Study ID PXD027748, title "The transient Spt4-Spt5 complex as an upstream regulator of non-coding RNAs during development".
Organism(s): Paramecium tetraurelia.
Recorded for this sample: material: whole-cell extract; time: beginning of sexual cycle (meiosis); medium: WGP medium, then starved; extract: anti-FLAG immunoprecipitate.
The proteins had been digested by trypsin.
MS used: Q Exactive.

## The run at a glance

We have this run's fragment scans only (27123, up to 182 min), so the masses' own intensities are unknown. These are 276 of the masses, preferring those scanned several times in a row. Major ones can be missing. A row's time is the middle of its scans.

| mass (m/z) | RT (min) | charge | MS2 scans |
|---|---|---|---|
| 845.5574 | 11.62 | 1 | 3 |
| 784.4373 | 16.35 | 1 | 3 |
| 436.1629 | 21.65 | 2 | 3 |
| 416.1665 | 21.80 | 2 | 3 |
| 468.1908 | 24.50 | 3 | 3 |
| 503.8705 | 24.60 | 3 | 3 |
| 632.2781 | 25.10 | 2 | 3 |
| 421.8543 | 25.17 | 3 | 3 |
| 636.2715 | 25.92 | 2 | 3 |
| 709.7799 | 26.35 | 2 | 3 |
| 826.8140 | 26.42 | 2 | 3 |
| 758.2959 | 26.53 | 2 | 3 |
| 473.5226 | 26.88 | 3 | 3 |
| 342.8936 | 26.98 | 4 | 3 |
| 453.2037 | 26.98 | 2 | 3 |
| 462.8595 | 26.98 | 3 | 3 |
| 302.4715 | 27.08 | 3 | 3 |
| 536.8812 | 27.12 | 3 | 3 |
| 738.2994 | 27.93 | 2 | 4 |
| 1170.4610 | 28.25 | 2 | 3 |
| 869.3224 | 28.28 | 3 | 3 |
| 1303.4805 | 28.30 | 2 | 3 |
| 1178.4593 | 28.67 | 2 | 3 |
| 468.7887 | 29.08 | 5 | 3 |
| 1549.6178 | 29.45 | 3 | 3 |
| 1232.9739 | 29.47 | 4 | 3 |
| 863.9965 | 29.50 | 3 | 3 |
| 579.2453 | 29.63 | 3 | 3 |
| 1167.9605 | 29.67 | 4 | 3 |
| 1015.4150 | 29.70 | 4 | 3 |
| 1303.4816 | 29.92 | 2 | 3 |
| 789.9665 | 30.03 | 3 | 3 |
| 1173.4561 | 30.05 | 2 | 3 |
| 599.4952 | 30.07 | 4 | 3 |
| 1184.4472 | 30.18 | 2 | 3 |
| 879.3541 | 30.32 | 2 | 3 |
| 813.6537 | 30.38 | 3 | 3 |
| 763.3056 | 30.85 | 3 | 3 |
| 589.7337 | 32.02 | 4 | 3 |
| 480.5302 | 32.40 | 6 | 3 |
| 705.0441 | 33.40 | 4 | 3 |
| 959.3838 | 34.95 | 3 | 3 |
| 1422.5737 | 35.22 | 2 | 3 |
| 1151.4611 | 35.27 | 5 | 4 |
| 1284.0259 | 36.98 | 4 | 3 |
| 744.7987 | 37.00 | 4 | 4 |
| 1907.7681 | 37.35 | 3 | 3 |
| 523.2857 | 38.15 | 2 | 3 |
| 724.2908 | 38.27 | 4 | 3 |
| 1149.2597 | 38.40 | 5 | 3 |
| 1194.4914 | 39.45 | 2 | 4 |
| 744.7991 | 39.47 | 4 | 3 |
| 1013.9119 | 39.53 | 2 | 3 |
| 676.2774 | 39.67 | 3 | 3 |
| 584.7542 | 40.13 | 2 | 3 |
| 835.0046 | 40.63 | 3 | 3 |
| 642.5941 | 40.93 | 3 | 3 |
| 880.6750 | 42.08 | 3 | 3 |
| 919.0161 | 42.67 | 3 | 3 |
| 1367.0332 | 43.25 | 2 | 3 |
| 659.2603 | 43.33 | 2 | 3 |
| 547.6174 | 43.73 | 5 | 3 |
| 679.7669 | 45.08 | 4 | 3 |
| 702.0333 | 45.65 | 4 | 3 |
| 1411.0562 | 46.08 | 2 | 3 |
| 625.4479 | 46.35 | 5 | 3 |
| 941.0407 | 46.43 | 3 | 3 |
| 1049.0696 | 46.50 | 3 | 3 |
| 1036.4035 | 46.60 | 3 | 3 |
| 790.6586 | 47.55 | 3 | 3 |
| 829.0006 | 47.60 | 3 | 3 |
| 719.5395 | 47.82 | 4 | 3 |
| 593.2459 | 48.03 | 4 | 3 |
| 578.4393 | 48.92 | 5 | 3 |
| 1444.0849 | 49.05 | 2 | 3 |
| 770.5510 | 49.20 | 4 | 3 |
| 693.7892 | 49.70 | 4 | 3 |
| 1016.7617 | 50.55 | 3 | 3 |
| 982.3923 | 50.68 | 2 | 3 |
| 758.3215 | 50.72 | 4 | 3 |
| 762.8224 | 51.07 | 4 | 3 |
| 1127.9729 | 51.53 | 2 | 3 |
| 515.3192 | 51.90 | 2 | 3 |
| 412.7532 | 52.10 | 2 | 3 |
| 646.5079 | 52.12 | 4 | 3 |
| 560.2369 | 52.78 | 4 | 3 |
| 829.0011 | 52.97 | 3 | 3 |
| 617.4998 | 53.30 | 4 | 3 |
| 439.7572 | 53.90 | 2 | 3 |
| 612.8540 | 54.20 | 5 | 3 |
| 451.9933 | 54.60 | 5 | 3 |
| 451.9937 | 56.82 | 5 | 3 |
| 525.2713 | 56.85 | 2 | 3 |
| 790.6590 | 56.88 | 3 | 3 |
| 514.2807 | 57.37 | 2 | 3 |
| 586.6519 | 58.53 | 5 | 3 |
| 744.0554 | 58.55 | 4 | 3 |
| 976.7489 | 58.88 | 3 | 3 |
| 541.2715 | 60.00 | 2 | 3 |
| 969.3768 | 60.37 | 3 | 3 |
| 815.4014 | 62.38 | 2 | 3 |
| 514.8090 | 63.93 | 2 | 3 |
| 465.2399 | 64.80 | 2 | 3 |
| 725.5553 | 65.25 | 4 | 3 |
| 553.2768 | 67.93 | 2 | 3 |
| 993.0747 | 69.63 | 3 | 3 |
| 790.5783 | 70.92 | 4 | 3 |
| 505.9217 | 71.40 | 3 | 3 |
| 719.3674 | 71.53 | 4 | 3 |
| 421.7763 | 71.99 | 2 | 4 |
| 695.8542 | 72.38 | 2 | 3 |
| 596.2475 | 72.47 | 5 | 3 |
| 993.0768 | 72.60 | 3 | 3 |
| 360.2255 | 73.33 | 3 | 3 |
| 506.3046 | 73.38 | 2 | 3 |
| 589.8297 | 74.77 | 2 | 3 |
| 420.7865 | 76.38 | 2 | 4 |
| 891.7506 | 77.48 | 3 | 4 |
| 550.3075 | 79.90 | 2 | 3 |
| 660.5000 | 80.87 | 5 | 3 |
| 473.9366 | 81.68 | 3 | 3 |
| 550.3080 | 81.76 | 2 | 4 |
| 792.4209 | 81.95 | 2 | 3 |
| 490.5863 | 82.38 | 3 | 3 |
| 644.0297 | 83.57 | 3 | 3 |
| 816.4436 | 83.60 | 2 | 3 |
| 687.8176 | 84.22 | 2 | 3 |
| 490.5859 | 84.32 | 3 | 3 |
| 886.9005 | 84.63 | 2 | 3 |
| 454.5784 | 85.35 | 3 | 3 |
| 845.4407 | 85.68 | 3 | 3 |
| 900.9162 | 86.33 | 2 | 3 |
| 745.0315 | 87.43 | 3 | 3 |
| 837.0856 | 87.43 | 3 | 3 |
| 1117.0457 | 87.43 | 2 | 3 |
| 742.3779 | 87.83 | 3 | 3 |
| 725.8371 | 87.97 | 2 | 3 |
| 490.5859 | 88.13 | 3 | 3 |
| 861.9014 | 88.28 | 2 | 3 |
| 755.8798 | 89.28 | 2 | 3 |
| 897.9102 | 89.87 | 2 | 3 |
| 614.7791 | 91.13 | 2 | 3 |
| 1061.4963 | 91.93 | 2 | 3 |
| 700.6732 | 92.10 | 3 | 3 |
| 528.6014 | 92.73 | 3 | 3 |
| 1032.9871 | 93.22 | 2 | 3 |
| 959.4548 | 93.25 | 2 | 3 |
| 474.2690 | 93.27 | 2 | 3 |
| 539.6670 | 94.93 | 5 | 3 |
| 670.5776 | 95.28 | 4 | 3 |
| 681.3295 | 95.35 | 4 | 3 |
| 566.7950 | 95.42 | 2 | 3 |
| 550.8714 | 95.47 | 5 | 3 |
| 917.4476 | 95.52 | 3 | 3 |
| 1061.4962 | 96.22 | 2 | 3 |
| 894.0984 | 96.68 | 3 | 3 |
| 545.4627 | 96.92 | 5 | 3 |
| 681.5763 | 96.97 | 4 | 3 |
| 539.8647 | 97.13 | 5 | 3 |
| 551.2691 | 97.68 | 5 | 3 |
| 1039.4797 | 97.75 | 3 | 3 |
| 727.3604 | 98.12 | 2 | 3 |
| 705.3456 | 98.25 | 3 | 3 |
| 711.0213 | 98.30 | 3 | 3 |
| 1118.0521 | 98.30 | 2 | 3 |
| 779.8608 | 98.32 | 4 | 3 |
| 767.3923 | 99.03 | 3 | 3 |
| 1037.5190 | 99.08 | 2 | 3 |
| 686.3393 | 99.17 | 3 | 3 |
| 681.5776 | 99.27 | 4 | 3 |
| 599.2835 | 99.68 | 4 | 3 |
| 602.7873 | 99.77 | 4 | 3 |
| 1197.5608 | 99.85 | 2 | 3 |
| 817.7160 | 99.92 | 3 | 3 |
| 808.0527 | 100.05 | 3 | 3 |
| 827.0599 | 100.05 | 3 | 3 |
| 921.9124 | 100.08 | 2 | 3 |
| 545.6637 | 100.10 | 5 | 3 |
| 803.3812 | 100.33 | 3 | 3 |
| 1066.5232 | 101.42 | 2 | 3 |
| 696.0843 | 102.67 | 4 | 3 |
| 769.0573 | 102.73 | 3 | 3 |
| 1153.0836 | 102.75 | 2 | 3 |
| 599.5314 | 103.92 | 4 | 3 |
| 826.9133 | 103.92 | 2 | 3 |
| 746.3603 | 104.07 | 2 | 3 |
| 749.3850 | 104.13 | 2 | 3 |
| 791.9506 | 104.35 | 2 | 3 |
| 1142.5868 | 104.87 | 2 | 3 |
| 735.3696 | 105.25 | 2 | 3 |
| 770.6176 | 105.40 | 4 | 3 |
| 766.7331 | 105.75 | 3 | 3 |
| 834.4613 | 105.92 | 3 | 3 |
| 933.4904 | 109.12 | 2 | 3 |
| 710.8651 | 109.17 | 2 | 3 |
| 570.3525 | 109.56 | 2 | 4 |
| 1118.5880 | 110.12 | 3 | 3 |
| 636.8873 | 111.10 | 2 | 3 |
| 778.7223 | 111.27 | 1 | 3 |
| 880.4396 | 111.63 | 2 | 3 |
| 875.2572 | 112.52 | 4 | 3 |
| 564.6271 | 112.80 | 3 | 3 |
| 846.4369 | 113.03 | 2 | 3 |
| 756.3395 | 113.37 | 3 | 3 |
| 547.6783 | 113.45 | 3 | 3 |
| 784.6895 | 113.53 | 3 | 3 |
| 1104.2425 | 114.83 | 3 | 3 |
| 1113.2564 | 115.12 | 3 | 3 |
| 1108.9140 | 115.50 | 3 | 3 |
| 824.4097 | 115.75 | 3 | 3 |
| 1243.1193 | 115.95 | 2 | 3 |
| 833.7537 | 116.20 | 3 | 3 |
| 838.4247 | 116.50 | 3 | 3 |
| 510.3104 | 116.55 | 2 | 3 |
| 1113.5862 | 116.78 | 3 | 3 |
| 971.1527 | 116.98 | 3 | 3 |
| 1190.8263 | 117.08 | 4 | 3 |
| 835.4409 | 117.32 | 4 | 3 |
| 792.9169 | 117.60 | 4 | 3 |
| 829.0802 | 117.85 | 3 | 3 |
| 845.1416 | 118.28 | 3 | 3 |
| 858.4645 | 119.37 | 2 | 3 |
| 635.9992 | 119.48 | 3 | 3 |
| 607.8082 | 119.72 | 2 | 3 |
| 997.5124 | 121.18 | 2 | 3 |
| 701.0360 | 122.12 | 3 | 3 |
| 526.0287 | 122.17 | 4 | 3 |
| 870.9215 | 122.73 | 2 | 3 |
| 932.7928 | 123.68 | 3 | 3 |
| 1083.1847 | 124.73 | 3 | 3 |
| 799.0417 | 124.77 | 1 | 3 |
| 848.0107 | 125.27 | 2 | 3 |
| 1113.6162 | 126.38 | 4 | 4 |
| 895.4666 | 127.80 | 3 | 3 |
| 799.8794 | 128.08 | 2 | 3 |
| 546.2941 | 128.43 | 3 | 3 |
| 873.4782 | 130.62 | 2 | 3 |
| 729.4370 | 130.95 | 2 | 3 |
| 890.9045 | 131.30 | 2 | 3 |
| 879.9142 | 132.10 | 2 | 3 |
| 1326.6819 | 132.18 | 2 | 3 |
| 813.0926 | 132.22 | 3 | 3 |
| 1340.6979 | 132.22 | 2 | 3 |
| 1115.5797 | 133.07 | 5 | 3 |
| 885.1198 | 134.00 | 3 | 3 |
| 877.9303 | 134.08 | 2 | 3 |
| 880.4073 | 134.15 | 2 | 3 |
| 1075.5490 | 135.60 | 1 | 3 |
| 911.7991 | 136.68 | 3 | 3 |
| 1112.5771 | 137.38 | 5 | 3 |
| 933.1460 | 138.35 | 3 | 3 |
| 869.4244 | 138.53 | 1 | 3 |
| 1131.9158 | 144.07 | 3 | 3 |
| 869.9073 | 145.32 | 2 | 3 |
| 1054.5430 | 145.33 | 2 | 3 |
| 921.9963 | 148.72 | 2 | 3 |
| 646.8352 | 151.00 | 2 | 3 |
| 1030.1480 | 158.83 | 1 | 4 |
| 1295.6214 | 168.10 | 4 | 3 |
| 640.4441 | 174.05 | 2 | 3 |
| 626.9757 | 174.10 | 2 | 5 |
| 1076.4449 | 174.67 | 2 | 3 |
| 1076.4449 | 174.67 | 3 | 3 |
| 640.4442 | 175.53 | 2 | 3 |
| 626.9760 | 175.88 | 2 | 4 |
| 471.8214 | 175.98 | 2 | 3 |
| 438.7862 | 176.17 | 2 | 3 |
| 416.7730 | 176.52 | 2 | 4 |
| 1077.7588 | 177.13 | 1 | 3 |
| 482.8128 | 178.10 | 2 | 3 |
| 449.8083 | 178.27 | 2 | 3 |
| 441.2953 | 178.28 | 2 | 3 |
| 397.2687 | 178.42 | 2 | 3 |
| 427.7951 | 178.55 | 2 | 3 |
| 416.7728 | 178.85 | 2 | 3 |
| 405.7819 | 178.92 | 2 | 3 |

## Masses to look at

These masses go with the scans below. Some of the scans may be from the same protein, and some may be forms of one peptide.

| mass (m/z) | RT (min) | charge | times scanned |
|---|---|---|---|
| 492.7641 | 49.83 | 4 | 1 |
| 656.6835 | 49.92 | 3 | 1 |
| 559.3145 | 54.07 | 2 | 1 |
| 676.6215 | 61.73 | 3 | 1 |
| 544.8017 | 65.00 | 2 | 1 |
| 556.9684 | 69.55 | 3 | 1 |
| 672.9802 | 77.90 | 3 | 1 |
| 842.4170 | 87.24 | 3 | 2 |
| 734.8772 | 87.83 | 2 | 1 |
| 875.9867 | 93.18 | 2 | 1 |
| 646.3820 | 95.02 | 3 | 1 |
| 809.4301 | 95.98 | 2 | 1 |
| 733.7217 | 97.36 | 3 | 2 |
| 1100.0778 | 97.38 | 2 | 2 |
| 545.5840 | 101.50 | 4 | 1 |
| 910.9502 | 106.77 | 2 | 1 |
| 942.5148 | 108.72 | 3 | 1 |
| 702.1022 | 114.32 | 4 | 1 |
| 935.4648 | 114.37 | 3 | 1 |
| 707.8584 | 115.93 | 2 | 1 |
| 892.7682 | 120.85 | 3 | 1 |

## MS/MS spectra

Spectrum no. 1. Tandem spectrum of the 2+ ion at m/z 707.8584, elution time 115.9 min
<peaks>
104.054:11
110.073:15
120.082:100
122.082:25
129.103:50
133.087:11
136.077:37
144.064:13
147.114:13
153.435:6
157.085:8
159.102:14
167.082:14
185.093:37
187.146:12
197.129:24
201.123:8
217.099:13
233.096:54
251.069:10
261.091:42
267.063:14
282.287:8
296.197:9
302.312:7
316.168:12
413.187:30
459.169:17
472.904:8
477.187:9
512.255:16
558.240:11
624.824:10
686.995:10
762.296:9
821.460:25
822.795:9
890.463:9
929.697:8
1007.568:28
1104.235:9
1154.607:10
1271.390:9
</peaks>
Labelled peaks: y(1) (147.114) | y(3) (413.187) | y(4) (512.255) | y(7) (821.460) | y(9) (1007.568) | b(2) (261.091) | y(1)-H2O (129.103) | b(4)-H2O (477.187) | a(2) (233.096) | int PV (197.129) | int PVV (296.197) | M immonium (104.054) | F immonium (120.082) | Y immonium (136.077)
Likeliest peptide: EMFSVLPVVYCK
ID confidence: 0.99
Competing matches: -
Protein: Outer arm dynein beta heavy chain (Q94709)

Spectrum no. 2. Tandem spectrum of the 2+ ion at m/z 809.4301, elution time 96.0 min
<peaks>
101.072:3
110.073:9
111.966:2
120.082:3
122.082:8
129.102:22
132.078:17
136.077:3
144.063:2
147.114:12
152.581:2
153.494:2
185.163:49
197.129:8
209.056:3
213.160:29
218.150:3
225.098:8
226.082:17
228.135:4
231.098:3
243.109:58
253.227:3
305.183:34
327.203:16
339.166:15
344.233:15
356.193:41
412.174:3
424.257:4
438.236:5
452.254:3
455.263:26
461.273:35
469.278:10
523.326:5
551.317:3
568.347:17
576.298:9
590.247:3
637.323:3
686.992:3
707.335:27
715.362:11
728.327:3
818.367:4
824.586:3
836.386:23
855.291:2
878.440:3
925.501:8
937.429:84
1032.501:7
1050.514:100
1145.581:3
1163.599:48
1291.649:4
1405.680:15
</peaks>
Labelled peaks: y(1) (147.114) | y(2) (218.150) | y(3) (305.183) | y(5) (461.273) | y(6) (576.298) | y(7) (707.335) | y(8) (836.386) | y(9) (937.429) | y(10) (1050.514) | y(11) (1163.599) | y(12) (1291.649) | b(2) (213.160) | b(3) (327.203) | b(4) (455.263) | b(5) (568.347) | y(1)-H2O (129.102) | y(8)-H2O (818.367) | y(10)-H2O (1032.501) | y(11)-H2O (1145.581) | y(12)-H2O++ (637.323) | b(4)-NH3 (438.236) | b(5)-NH3 (551.317) | a(2) (185.163) | int IN (228.135) | int TE (231.098) | int NQ (243.109) | int INQ (356.193) | int INQL (469.278) | Q immonium (101.072)
Likeliest peptide: VINQLLTEMDGVSAK
ID confidence: 0.99
Competing matches: -
Protein: a variant or close relative of Uncharacterized protein (GSPATT00020752001, A0DVN2)

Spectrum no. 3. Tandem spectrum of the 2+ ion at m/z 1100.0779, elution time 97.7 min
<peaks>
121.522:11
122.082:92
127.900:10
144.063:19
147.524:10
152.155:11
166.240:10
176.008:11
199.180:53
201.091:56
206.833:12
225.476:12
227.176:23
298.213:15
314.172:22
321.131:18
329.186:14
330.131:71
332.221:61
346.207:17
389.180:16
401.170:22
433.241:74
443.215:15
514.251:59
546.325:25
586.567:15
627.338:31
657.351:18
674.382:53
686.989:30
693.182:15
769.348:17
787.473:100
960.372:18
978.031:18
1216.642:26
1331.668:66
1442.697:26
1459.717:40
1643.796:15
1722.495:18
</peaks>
Labelled peaks: y(3) (346.207) | y(4) (433.241) | y(5) (546.325) | y(6) (674.382) | y(7) (787.473) | y(11) (1216.642) | y(12) (1331.668) | y(13) (1459.717) | b(2) (227.176) | b(3) (298.213) | b(6) (627.338) | y(3)-NH3 (329.186) | y(6)-NH3 (657.351) | y(13)-NH3 (1442.697) | a(2) (199.180) | int IAE (314.172) | int AEE (330.131) | int AEEA (401.170) | int IAEE (443.215)
Likeliest peptide: LIAEEALQDDNTVIQLSQAK
ID confidence: 0.99
Competing matches: -
Protein: Uncharacterized protein (GSPATT00020752001, A0DVN2)

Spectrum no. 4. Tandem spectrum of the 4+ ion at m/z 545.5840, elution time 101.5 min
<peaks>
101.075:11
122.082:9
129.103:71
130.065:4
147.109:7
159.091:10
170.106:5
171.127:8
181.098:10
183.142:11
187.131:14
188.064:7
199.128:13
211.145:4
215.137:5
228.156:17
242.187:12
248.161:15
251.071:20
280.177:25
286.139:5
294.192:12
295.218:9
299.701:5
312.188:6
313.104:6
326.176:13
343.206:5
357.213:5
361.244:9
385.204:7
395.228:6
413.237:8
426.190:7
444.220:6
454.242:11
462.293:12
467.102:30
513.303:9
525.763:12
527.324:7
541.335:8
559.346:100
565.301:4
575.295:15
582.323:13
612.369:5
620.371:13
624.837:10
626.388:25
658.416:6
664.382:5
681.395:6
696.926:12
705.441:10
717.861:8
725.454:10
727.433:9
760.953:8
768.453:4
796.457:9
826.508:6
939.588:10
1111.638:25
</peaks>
Labelled peaks: y(2) (248.161) | y(3) (361.244) | y(4) (462.293) | y(5) (559.346) | y(5)++ (280.177) | y(6) (658.416) | y(10) (1111.638) | y(11)++ (620.371) | y(13)++ (727.433) | b(2) (242.187) | b(5) (527.324) | b(6) (626.388) | b(7) (725.454) | b(8) (826.508) | b(9) (939.588) | b(13)++ (696.926) | b(14)++ (760.953) | y(1)-H2O (129.103) | y(5)-H2O (541.335) | y(7)-H2O (768.453) | int LGD (286.139) | int PTLT (413.237)
Likeliest peptide: IKLGDVVTIKPLDQVPTLTK as its M+1 isotope
ID confidence: 0.99
Competing matches: -
Protein: Uncharacterized protein (GSPATT00020752001, A0DVN2)

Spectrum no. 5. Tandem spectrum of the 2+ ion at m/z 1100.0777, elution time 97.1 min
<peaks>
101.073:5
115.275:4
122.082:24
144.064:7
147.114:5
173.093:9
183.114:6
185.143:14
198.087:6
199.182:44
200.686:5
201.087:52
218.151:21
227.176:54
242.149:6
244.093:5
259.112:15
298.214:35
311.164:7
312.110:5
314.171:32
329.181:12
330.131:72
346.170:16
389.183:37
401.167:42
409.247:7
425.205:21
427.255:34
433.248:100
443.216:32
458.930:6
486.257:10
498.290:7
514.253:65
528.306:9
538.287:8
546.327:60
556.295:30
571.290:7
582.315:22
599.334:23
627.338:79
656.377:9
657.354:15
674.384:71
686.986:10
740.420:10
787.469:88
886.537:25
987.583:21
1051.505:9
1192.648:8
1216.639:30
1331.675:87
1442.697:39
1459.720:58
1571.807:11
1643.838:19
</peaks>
The same precursor as scan 3. The peaks in common include scan 3's b(6), y(4), y(5), y(6), y(7), y(11), y(12) and y(13).
Labelled peaks: y(1) (147.114) | y(2) (218.151) | y(4) (433.248) | y(5) (546.327) | y(6) (674.384) | y(7) (787.469) | y(8) (886.537) | y(9) (987.583) | y(11) (1216.639) | y(12) (1331.675) | y(13) (1459.720) | y(15) (1643.838) | b(2) (227.176) | b(3) (298.214) | b(4) (427.255) | b(5) (556.295) | b(6) (627.338) | b(7) (740.420) | y(3)-NH3 (329.181) | y(5)-H2O (528.306) | y(6)-H2O (656.377) | y(6)-NH3 (657.354) | y(13)-NH3 (1442.697) | b(4)-H2O (409.247) | b(5)-H2O (538.287) | a(2) (199.182) | int AE-CO (173.093) | int AE (201.087) | int LQ (242.149) | int QD (244.093) | int IAE (314.171) | int AEE (330.131) | int AEEA (401.167) | int IAEE (443.216) | Q immonium (101.073)
Likeliest peptide: LIAEEALQDDNTVIQLSQAK
ID confidence: 0.99
Competing matches: -
Protein: Uncharacterized protein (GSPATT00020752001, A0DVN2)

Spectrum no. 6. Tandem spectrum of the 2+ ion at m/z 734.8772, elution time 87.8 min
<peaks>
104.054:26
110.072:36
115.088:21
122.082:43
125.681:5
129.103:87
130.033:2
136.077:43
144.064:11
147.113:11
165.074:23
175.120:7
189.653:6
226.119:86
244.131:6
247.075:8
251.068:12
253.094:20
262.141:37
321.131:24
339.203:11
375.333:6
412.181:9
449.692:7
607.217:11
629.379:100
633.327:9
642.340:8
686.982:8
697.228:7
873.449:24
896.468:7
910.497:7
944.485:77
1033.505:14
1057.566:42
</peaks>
Labelled peaks: y(1) (175.120) | y(5) (629.379) | y(7) (873.449) | y(8) (944.485) | y(9) (1057.566) | b(4) (412.181) | y(11)-NH3++ (633.327) | int PQI (339.203) | M immonium (104.054)
Likeliest peptide: ADPQIAEDPLLMR
ID confidence: 0.90
Competing matches: -
Protein: Outer arm dynein beta heavy chain (Q94709)

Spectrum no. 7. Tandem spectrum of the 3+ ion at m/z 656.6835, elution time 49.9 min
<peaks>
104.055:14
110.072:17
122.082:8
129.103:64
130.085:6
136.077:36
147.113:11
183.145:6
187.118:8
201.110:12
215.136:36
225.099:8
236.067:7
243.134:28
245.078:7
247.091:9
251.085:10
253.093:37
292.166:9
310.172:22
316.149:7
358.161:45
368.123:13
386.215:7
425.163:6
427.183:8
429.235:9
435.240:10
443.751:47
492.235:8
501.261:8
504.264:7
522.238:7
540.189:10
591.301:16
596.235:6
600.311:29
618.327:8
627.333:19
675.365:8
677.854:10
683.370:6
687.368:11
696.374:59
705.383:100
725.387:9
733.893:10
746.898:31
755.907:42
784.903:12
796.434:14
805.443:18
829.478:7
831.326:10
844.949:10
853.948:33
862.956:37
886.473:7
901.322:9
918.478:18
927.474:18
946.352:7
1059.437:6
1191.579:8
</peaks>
Labelled peaks: y(4) (386.215) | y(8)++ (443.751) | y(9)++ (501.261) | y(11)++ (600.311) | y(13)++ (705.383) | y(14)++ (755.907) | y(15)++ (805.443) | y(16)++ (862.956) | y(17)++ (927.474) | b(2) (243.134) | b(3) (358.161) | y(8)-NH3++ (435.240) | y(13)-H2O++ (696.374) | y(14)-H2O++ (746.898) | y(15)-H2O++ (796.434) | y(16)-H2O++ (853.948) | y(17)-H2O++ (918.478) | a(2) (215.136) | int ED (245.078) | int DVT (316.149)
Likeliest peptide: IEDVTPIPTDSTRRPGGR as its M+1 isotope
ID confidence: 0.99
Competing matches: -
Protein: Large ribosomal subunit protein eL19 domain-containing protein (GSPATT00015022001, A0DAP8)

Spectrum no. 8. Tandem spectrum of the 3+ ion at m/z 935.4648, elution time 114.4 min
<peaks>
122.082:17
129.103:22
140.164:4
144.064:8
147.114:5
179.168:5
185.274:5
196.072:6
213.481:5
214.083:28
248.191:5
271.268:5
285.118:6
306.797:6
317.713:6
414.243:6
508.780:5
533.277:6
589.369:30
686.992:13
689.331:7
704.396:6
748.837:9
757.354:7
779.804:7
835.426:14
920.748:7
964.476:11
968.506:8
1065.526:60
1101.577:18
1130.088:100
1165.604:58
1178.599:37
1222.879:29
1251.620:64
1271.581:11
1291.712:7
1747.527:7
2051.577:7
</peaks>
Labelled peaks: y(1) (147.114) | y(6) (589.369) | y(7) (704.396) | y(8) (835.426) | y(9) (964.476) | y(10) (1065.526) | y(11) (1178.599) | y(12) (1291.712) | y(21)++ (1101.577) | y(22)++ (1130.088) | y(23)++ (1165.604) | y(25)++ (1251.620) | b(15) (1271.581) | b(17)++ (757.354) | y(1)-H2O (129.103) | b(3)-H2O (214.083) | b(4)-H2O (285.118) | b(17)-NH3++ (748.837)
Likeliest peptide: GSSAGDAGGAGDRVINQLLTEMDGVSAKK
ID confidence: 0.90
Competing matches: -
Protein: a variant or close relative of Uncharacterized protein (GSPATT00020752001, A0DVN2)

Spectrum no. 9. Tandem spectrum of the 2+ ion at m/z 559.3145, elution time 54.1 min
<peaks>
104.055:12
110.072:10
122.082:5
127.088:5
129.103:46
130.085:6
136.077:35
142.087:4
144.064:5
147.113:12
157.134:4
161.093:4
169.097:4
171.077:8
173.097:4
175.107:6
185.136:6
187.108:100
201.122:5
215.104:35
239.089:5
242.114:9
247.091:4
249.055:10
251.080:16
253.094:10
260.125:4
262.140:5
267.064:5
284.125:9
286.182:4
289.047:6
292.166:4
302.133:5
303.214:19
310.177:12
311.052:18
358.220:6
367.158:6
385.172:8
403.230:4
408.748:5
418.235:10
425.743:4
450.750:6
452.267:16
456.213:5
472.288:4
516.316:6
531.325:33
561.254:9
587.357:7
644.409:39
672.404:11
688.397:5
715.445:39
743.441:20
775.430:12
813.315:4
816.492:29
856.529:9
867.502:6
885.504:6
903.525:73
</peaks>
Labelled peaks: y(1) (147.113) | y(2) (303.214) | y(3) (418.235) | y(4) (531.325) | y(5) (644.409) | y(6) (715.445) | y(7) (816.492) | y(7)++ (408.748) | y(8) (903.525) | y(8)++ (452.267) | b(2) (215.104) | b(3) (302.133) | y(1)-H2O (129.103) | y(1)-NH3 (130.085) | y(2)-NH3 (286.182) | y(8)-H2O (885.504) | b(3)-H2O (284.125) | b(4)-H2O (385.172) | b(5)-H2O (456.213) | a(2) (187.108) | int STA-H2O (242.114) | int STA (260.125)
Likeliest peptide: DVSTAILDRK
ID confidence: 0.99
Competing matches: -
Protein: Uncharacterized protein (GSPATT00020752001, A0DVN2)

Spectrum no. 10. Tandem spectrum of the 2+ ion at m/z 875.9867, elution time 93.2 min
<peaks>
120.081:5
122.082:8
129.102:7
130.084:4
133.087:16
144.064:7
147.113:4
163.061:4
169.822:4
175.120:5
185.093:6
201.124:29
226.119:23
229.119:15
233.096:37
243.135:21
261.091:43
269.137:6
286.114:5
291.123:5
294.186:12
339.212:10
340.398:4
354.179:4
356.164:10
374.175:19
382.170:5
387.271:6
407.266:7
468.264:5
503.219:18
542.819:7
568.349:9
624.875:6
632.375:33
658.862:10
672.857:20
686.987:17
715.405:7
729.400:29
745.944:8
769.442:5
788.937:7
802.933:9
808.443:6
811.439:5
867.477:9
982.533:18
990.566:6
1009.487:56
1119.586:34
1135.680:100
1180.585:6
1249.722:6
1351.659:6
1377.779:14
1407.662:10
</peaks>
Labelled peaks: y(1) (147.113) | y(2) (294.186) | y(3) (407.266) | y(5) (632.375) | y(6) (769.442) | y(9) (1135.680) | y(9)++ (568.349) | y(10)++ (624.875) | y(11) (1377.779) | y(12)++ (745.944) | b(2) (261.091) | b(3) (374.175) | b(4) (503.219) | b(8) (982.533) | b(9) (1119.586) | b(11)++ (672.857) | b(12)++ (729.400) | b(13)++ (802.933) | y(1)-H2O (129.102) | y(1)-NH3 (130.084) | b(3)-H2O (356.164) | b(7)-H2O (808.443) | a(2) (233.096) | precursor-NH3++ (867.477) | int PQ (226.119) | int IE (243.135) | F immonium (120.081)
Likeliest peptide: EMIELPLRHPQLFK
ID confidence: 0.99
Competing matches: -
Protein: Uncharacterized protein (GSPATT00020752001, A0DVN2)

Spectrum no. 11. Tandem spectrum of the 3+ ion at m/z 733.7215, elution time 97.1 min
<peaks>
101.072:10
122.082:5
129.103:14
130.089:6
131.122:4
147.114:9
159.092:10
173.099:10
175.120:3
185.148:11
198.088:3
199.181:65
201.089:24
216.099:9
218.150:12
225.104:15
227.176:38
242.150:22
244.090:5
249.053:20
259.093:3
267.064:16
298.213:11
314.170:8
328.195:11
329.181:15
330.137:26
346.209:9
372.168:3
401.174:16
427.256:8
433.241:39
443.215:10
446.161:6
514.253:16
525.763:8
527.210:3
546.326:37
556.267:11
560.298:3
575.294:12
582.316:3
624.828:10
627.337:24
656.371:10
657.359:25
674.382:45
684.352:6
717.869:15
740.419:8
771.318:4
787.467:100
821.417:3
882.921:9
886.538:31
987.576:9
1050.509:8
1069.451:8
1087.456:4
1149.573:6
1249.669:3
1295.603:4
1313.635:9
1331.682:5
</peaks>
The same neutral mass as scan 3, at another charge. Shared peaks include scan 3's b(3), b(6), y(3), y(4), y(5), y(6), y(7) and y(12).
Labelled peaks: y(1) (147.114) | y(2) (218.150) | y(3) (346.209) | y(4) (433.241) | y(5) (546.326) | y(6) (674.382) | y(7) (787.467) | y(8) (886.538) | y(9) (987.576) | y(12) (1331.682) | b(2) (227.176) | b(3) (298.213) | b(4) (427.256) | b(6) (627.337) | b(7) (740.419) | b(12) (1313.635) | y(1)-H2O (129.103) | y(1)-NH3 (130.089) | y(3)-H2O (328.195) | y(3)-NH3 (329.181) | y(6)-H2O (656.371) | y(6)-NH3 (657.359) | b(12)-H2O (1295.603) | a(2) (199.181) | int NT-H2O (198.088) | int AE (201.089) | int NT (216.099) | int LQ (242.150) | int EE (259.093) | int IAE (314.170) | int IAEE (443.215) | Q immonium (101.072)
Likeliest peptide: LIAEEALQDDNTVIQLSQAK
ID confidence: 0.99
Competing matches: -
Protein: Uncharacterized protein (GSPATT00020752001, A0DVN2)

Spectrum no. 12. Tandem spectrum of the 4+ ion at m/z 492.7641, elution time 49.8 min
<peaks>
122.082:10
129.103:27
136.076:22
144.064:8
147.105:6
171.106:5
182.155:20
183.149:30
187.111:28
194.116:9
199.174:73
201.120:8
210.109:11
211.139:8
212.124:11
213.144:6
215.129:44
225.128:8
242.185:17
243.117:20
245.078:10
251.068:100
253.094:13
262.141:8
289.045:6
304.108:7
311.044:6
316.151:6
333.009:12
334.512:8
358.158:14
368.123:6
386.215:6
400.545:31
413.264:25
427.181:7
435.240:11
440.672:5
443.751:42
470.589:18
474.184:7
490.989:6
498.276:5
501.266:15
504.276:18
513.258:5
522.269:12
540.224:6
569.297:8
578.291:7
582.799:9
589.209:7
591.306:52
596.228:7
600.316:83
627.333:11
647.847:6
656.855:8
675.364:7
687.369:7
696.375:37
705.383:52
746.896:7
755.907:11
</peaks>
Labelled peaks: y(4) (386.215) | y(8)++ (443.751) | y(9)++ (501.266) | y(9)+++ (334.512) | y(11)++ (600.316) | y(11)+++ (400.545) | y(12)++ (656.855) | y(13)++ (705.383) | y(13)+++ (470.589) | y(14)++ (755.907) | y(14)+++ (504.276) | b(3) (358.158) | y(8)-NH3++ (435.240) | y(11)-H2O++ (591.306) | y(12)-H2O++ (647.847) | y(13)-H2O++ (696.375) | y(14)-H2O++ (746.896) | int DVT (316.151)
Likeliest peptide: IEDVTPIPTDSTRRPGGR as its M+1 isotope
ID confidence: 0.90
Competing matches: -
Protein: Large ribosomal subunit protein eL19 domain-containing protein (GSPATT00015022001, A0DAP8)

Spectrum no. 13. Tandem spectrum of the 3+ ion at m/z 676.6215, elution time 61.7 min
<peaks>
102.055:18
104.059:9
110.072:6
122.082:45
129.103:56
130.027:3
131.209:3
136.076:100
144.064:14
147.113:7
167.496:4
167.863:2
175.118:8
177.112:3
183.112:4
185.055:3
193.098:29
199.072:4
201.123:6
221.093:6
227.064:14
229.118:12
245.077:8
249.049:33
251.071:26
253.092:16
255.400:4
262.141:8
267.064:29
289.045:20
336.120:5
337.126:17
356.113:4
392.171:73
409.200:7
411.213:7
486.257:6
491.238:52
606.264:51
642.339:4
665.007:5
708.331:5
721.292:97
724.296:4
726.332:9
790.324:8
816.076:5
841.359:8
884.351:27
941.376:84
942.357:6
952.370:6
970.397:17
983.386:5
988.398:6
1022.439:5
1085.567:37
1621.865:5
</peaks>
Labelled peaks: y(1) (175.118) | y(4) (392.171) | y(5) (491.238) | y(6) (606.264) | y(7) (721.292) | y(8) (884.351) | y(9) (941.376) | b(2) (245.077) | b(8) (988.398) | y(10)-H2O (1022.439) | b(2)-H2O (227.064) | b(3)-H2O (356.113) | b(6)-H2O (726.332) | b(7)-H2O (841.359) | b(8)-H2O (970.397) | a(1) (102.055) | int GY-CO (193.098) | int LD-CO (201.123) | int GY (221.093) | int LD (229.118) | int GYD (336.120) | int EKLD (486.257) | Y immonium (136.076)
Likeliest peptide: EDEEKLDEVGYDDVGGCR
ID confidence: 0.99
Competing matches: -
Protein: Uncharacterized protein (GSPATT00020752001, A0DVN2)

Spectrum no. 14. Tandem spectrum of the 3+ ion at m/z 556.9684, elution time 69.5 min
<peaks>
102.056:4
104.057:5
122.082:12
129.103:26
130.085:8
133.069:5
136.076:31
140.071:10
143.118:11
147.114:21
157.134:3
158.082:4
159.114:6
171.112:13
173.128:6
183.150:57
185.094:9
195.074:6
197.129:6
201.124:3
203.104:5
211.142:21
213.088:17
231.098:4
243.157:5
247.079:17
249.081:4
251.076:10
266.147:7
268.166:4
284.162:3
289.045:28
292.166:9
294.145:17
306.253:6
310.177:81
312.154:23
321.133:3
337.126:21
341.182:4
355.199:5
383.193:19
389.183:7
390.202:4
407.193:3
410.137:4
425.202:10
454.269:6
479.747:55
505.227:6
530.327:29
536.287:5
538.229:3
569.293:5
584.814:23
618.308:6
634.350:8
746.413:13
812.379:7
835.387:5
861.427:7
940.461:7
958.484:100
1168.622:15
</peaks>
Labelled peaks: y(1) (147.114) | y(3) (390.202) | y(4) (505.227) | y(5) (618.308) | y(6) (746.413) | y(7) (861.427) | y(8) (958.484) | y(8)++ (479.747) | y(9)++ (536.287) | y(10) (1168.622) | y(10)++ (584.814) | y(11)++ (634.350) | b(2) (231.098) | y(1)-H2O (129.103) | y(1)-NH3 (130.085) | y(8)-H2O (940.461) | b(2)-H2O (213.088) | b(3)-H2O (312.154) | b(4)-H2O (383.193) | a(1) (102.056) | a(2) (203.104) | int AVP (268.166) | int PDK (341.182) | int IPDK (454.269) | int PDKLD (569.293)
Likeliest peptide: ETVAVPIPDKLDNEK as its M+1 isotope
ID confidence: 0.99
Competing matches: -
Protein: Uncharacterized protein (GSPATT00020752001, A0DVN2)

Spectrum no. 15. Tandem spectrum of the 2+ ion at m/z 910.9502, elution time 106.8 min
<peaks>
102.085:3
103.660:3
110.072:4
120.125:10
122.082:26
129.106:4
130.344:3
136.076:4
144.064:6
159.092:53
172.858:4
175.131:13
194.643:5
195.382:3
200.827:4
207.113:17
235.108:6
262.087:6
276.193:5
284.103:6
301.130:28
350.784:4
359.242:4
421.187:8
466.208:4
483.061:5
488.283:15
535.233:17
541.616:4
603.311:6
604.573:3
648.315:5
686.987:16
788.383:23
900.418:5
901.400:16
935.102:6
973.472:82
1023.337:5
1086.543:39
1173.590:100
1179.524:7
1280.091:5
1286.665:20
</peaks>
Labelled peaks: y(3) (359.242) | y(4) (488.283) | y(5) (603.311) | y(7) (788.383) | y(9) (973.472) | y(10) (1086.543) | y(11) (1173.590) | y(12) (1286.665) | b(2) (235.108) | b(3) (421.187) | b(4) (535.233) | b(5) (648.315) | a(2) (207.113) | int WN (301.130) | W immonium (159.092)
Likeliest peptide: SFWNISLGQGQDEIAR
ID confidence: 0.99
Competing matches: -
Protein: Outer arm dynein beta heavy chain (Q94709)

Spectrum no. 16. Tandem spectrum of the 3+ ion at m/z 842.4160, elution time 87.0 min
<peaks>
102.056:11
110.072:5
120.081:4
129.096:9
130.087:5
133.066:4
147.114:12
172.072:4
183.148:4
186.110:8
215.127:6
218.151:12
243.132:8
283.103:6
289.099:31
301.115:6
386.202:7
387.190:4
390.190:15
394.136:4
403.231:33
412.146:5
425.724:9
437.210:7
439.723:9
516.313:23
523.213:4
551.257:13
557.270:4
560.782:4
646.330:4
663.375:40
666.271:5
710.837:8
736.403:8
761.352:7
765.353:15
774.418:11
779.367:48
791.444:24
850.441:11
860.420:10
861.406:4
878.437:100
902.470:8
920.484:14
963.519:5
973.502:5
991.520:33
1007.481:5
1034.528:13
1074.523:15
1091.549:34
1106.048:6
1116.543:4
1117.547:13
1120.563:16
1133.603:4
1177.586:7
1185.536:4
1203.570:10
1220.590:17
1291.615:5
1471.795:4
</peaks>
Labelled peaks: y(1) (147.114) | b(6) (765.353) | b(7) (878.437) | b(7)++ (439.723) | b(8) (991.520) | y(1)-NH3 (130.087) | y(3)-H2O (387.190) | b(7)-H2O (860.420) | b(7)-NH3 (861.406) | b(8)-H2O (973.502) | b(19)-H2O++ (1116.543) | a(7) (850.441) | a(8) (963.519) | E immonium (102.056)
Likeliest peptide: DYEQTKILSWEQEVGKVSEEK
ID confidence: 0.45
Competing matches: -
Protein: Outer arm dynein beta heavy chain (Q94709), if the peptide is right

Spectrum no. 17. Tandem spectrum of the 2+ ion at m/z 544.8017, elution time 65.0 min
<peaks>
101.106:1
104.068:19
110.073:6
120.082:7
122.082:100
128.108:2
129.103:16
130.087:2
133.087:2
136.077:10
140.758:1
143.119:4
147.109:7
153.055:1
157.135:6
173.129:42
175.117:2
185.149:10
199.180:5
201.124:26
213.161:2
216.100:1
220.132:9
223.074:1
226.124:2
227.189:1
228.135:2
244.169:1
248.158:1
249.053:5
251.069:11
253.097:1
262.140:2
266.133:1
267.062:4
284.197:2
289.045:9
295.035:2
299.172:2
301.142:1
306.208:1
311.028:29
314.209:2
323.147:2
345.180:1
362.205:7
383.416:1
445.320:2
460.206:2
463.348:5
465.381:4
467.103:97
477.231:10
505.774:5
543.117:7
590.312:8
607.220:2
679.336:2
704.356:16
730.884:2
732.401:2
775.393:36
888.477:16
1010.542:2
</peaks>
Labelled peaks: y(2) (248.158) | y(3) (362.205) | y(4) (477.231) | y(5) (590.312) | y(6) (704.356) | y(7) (775.393) | y(8) (888.477) | b(2) (201.124) | b(3) (314.209) | y(1)-H2O (129.103) | y(1)-NH3 (130.087) | y(3)-NH3 (345.180) | y(4)-NH3 (460.206) | a(2) (173.129) | int IAN (299.172) | K immonium (101.106)
Likeliest peptide: SLIANLDNTK
ID confidence: 0.99
Competing matches: -
Protein: Outer arm dynein beta heavy chain (Q94709)

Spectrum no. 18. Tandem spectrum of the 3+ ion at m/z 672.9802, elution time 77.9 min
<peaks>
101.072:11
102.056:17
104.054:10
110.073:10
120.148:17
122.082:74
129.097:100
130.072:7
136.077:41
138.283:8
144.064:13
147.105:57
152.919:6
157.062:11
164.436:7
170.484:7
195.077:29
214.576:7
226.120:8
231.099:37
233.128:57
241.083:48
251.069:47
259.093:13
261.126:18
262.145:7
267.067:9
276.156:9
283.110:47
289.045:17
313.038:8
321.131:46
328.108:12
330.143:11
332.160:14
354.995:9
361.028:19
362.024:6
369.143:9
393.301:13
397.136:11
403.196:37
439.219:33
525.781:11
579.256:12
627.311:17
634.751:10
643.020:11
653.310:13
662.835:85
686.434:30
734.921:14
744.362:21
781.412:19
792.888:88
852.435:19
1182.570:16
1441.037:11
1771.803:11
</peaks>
Labelled peaks: y(2) (276.156) | y(3) (439.219) | y(5) (653.310) | y(6) (781.412) | y(7) (852.435) | y(10) (1182.570) | y(11)++ (627.311) | y(12)++ (662.835) | y(13)++ (744.362) | y(14)++ (792.888) | b(2) (259.093) | b(2)-H2O (241.083) | b(3)-H2O (328.108) | a(1) (102.056) | a(2) (231.099) | int PYA (332.160) | int PYAA (403.196) | Q immonium (101.072) | M immonium (104.054) | Y immonium (136.077)
Likeliest peptide: EESSPYAAMQAAKDVYEK
ID confidence: 0.99
Competing matches: -
Protein: Large ribosomal subunit protein eL19 domain-containing protein (GSPATT00015022001, A0DAP8)

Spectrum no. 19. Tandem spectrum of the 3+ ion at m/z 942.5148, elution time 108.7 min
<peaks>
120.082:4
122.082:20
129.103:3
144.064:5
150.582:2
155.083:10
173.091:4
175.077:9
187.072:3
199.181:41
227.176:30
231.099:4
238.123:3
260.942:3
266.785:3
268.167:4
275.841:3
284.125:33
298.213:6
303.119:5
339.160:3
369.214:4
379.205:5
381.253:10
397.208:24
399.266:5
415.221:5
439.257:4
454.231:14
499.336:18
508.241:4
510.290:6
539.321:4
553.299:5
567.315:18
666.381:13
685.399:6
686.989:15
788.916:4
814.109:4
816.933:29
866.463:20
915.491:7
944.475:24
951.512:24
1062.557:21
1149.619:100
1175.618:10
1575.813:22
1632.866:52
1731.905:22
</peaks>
Labelled peaks: y(4) (499.336) | y(6) (685.399) | y(8) (915.491) | y(9) (1062.557) | y(14) (1575.813) | y(15) (1632.866) | y(15)++ (816.933) | y(16) (1731.905) | y(16)++ (866.463) | y(18)++ (951.512) | y(22)++ (1149.619) | b(2) (227.176) | b(3) (298.213) | b(4) (399.266) | b(4)-H2O (381.253) | b(5)-H2O (510.290) | a(2) (199.181) | int PG (155.083) | int AT (173.091) | int GE (187.072) | int TE (231.099) | int EPG (284.125) | int PGEI (397.208) | int IATE (415.221) | int PGEIG (454.231) | int PGEIGI (567.315) | F immonium (120.082)
Likeliest peptide: IIATEPGEIGIVGPTTTLFTEGEPVKR
ID confidence: 0.90
Competing matches: -
Protein: a variant or close relative of Uncharacterized protein (GSPATT00020752001, A0DVN2)

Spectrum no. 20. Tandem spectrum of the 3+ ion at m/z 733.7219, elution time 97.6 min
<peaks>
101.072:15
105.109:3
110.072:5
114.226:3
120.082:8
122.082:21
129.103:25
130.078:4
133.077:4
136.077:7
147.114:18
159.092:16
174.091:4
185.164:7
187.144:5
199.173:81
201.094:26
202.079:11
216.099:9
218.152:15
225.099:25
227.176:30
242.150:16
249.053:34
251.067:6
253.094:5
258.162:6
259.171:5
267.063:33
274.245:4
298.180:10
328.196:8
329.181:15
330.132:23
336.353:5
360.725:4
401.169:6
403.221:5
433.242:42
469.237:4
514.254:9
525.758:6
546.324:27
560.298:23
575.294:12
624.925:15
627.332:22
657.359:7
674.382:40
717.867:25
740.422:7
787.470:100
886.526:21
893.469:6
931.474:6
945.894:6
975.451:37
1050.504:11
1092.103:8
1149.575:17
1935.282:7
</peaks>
The same precursor as scan 11. Recurring here: that scan's b(7), y(1), y(2), y(4), y(5), y(6), y(7) and y(8).
Labelled peaks: y(1) (147.114) | y(2) (218.152) | y(4) (433.242) | y(5) (546.324) | y(6) (674.382) | y(7) (787.470) | y(8) (886.526) | b(2) (227.176) | b(6) (627.332) | b(7) (740.422) | y(1)-H2O (129.103) | y(3)-NH3 (329.181) | y(6)-NH3 (657.359) | int AEE (330.132) | int AEEA (401.169) | Q immonium (101.072)
Likeliest peptide: LIAEEALQDDNTVIQLSQAK
ID confidence: 0.99
Competing matches: -
Protein: Uncharacterized protein (GSPATT00020752001, A0DVN2)

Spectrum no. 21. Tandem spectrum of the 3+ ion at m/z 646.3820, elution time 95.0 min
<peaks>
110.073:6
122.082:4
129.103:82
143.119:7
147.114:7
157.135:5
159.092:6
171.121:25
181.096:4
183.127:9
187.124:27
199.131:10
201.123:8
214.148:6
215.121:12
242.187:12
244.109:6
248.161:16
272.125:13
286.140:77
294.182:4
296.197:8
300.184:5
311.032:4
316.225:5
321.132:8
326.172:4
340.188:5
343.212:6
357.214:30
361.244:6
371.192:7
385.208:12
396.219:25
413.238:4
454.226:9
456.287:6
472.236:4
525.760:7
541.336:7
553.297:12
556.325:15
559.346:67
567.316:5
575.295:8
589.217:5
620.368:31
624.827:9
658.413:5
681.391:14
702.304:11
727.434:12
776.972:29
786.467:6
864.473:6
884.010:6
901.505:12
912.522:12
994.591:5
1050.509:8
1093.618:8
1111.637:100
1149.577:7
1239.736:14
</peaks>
Labelled peaks: y(1) (147.114) | y(2) (248.161) | y(3) (361.244) | y(5) (559.346) | y(6) (658.413) | y(7) (786.467) | y(8) (901.505) | y(10) (1111.637) | y(10)++ (556.325) | y(11) (1239.736) | y(11)++ (620.368) | y(13)++ (727.434) | y(14)++ (776.972) | y(16)++ (884.010) | y(17)++ (912.522) | b(3) (286.140) | b(4) (385.208) | y(1)-H2O (129.103) | y(5)-H2O (541.336) | y(10)-H2O (1093.618) | b(6)-H2O (567.316) | b(13)-NH3++ (681.391) | a(2) (143.119) | a(4) (357.214) | int VT (201.123) | int IK (242.187) | int GDV (272.125) | int PLD (326.172) | int GDVV (371.192) | int PTLT (413.238) | int PLDQV (553.297)
Likeliest peptide: LGDVVTIKPLDQVPTLTK
ID confidence: 0.99
Competing matches: -
Protein: Uncharacterized protein (GSPATT00020752001, A0DVN2)

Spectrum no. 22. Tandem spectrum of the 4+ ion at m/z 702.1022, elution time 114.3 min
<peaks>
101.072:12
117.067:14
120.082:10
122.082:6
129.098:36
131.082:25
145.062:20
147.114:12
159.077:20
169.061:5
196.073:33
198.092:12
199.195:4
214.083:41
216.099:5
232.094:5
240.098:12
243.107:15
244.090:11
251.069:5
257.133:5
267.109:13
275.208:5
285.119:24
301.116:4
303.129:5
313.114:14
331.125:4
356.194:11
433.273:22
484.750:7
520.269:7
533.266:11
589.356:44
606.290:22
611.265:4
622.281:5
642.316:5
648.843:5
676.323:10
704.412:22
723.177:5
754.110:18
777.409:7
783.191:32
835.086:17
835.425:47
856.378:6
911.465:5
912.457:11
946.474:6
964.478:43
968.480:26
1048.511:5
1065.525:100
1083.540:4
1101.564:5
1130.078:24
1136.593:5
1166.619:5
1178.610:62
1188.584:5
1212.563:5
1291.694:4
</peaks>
Labelled peaks: y(1) (147.114) | y(2) (275.208) | y(4) (433.273) | y(6) (589.356) | y(8) (835.425) | y(9) (964.478) | y(10) (1065.525) | y(10)++ (533.266) | y(11) (1178.610) | y(12) (1291.694) | y(21)++ (1101.564) | y(22)++ (1130.078) | y(23)+++ (777.409) | b(2) (145.062) | b(3) (232.094) | b(4) (303.129) | y(9)-H2O (946.474) | y(10)-NH3 (1048.511) | b(3)-H2O (214.083) | b(4)-H2O (285.119) | b(20)-NH3++ (912.457) | a(2) (117.067) | int SA-CO (131.082) | int SA (159.077) | int SAG (216.099) | int NQ (243.107) | int GDAG (301.116) | int SAGD (331.125) | int INQ (356.194) | Q immonium (101.072)
Likeliest peptide: GSSAGDAGGAGDRVINQLLTEMDGVSAKK as its M+1 isotope
ID confidence: 0.99
Competing matches: -
Protein: a variant or close relative of Uncharacterized protein (GSPATT00020752001, A0DVN2)

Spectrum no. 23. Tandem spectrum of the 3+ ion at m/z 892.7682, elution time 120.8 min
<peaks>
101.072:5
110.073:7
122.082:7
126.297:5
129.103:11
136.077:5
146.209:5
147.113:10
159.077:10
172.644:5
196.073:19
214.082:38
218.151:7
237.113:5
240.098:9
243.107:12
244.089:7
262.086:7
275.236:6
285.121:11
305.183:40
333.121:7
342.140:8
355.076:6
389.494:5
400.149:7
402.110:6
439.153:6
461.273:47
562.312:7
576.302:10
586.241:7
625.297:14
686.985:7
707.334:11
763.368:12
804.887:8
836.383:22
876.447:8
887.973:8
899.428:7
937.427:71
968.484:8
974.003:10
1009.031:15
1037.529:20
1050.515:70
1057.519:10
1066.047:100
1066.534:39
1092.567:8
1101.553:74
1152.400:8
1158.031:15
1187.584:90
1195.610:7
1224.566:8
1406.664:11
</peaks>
Against scan 8, this peptide measures about 128.09 Da lighter. Shared peaks include scan 8's y(1). Shifted by that mass: scan 8's y(6) to 461.273 (y(5) here), y(7) to 576.302 (y(6) here), y(8) to 707.334 (y(7) here), y(9) to 836.383 (y(8) here), y(10) to 937.427 (y(9) here).
Labelled peaks: y(1) (147.113) | y(2) (218.151) | y(3) (305.183) | y(5) (461.273) | y(6) (576.302) | y(7) (707.334) | y(8) (836.383) | y(9) (937.427) | y(10) (1050.515) | y(19)++ (1009.031) | y(20)++ (1037.529) | y(21)++ (1066.047) | y(22)++ (1101.553) | y(24)++ (1187.584) | y(1)-H2O (129.103) | y(21)-NH3++ (1057.519) | y(22)-H2O++ (1092.567) | b(3)-H2O (214.082) | b(4)-H2O (285.121) | b(5)-H2O (342.140) | b(18)-H2O++ (804.887) | int SA (159.077) | int NQ (243.107) | Q immonium (101.072)
Likeliest peptide: GSSAGDAGGAGDRVINQLLTEMDGVSAK
ID confidence: 0.99
Competing matches: -
Protein: a variant or close relative of Uncharacterized protein (GSPATT00020752001, A0DVN2)

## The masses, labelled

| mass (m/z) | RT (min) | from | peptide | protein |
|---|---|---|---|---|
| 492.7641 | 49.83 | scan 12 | IEDVTPIPTDSTRRPGGR as its M+1 isotope | Large ribosomal subunit protein eL19 domain-containing protein (A0DAP8) |
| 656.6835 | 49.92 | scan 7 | IEDVTPIPTDSTRRPGGR as its M+1 isotope | Large ribosomal subunit protein eL19 domain-containing protein (A0DAP8) |
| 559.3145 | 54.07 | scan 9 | DVSTAILDRK | Uncharacterized protein (A0DVN2) |
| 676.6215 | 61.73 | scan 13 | EDEEKLDEVGYDDVGGCR | Uncharacterized protein (A0DVN2) |
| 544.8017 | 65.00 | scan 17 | SLIANLDNTK | Outer arm dynein beta heavy chain (Q94709) |
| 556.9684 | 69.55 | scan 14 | ETVAVPIPDKLDNEK as its M+1 isotope | Uncharacterized protein (A0DVN2) |
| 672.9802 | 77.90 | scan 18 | EESSPYAAMQAAKDVYEK | Large ribosomal subunit protein eL19 domain-containing protein (A0DAP8) |
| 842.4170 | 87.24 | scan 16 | DYEQTKILSWEQEVGKVSEEK (only a guess) | Outer arm dynein beta heavy chain (Q94709), if the peptide is right |
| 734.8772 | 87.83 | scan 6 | ADPQIAEDPLLMR | Outer arm dynein beta heavy chain (Q94709) |
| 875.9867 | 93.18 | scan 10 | EMIELPLRHPQLFK | Uncharacterized protein (A0DVN2) |
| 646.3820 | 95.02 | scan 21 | LGDVVTIKPLDQVPTLTK | Uncharacterized protein (A0DVN2) |
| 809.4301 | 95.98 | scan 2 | VINQLLTEMDGVSAK | a variant or close relative of Uncharacterized protein (A0DVN2) |
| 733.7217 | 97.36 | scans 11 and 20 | LIAEEALQDDNTVIQLSQAK | Uncharacterized protein (A0DVN2) |
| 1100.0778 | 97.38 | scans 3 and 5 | LIAEEALQDDNTVIQLSQAK | Uncharacterized protein (A0DVN2) |
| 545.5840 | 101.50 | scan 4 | IKLGDVVTIKPLDQVPTLTK as its M+1 isotope | Uncharacterized protein (A0DVN2) |
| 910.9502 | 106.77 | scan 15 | SFWNISLGQGQDEIAR | Outer arm dynein beta heavy chain (Q94709) |
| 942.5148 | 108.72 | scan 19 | IIATEPGEIGIVGPTTTLFTEGEPVKR | a variant or close relative of Uncharacterized protein (A0DVN2) |
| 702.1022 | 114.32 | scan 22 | GSSAGDAGGAGDRVINQLLTEMDGVSAKK as its M+1 isotope | a variant or close relative of Uncharacterized protein (A0DVN2) |
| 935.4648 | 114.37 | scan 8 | GSSAGDAGGAGDRVINQLLTEMDGVSAKK | a variant or close relative of Uncharacterized protein (A0DVN2) |
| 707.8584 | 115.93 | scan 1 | EMFSVLPVVYCK | Outer arm dynein beta heavy chain (Q94709) |
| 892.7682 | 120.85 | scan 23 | GSSAGDAGGAGDRVINQLLTEMDGVSAK | a variant or close relative of Uncharacterized protein (A0DVN2) |

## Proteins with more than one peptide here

- Scans 1, 6, 15 and 17: 4 peptides of Outer arm dynein beta heavy chain (Q94709). These scans cover residues 2081-2093, 3701-3710, 4000-4015 and 4506-4517 of its 4588 residues. Scan 16 may belong here too.
- Scans 2, 3, 4, 5, 8, 9, 10, 11, 13, 14, 19, 20, 21, 22 and 23: 11 peptides of Uncharacterized protein (GSPATT00020752001, A0DVN2) or of its close relatives.
- Scans 7, 12 and 18: 2 peptides of Large ribosomal subunit protein eL19 domain-containing protein (GSPATT00015022001, A0DAP8). These scans cover residues 313-330 and 375-392 of its 397 residues.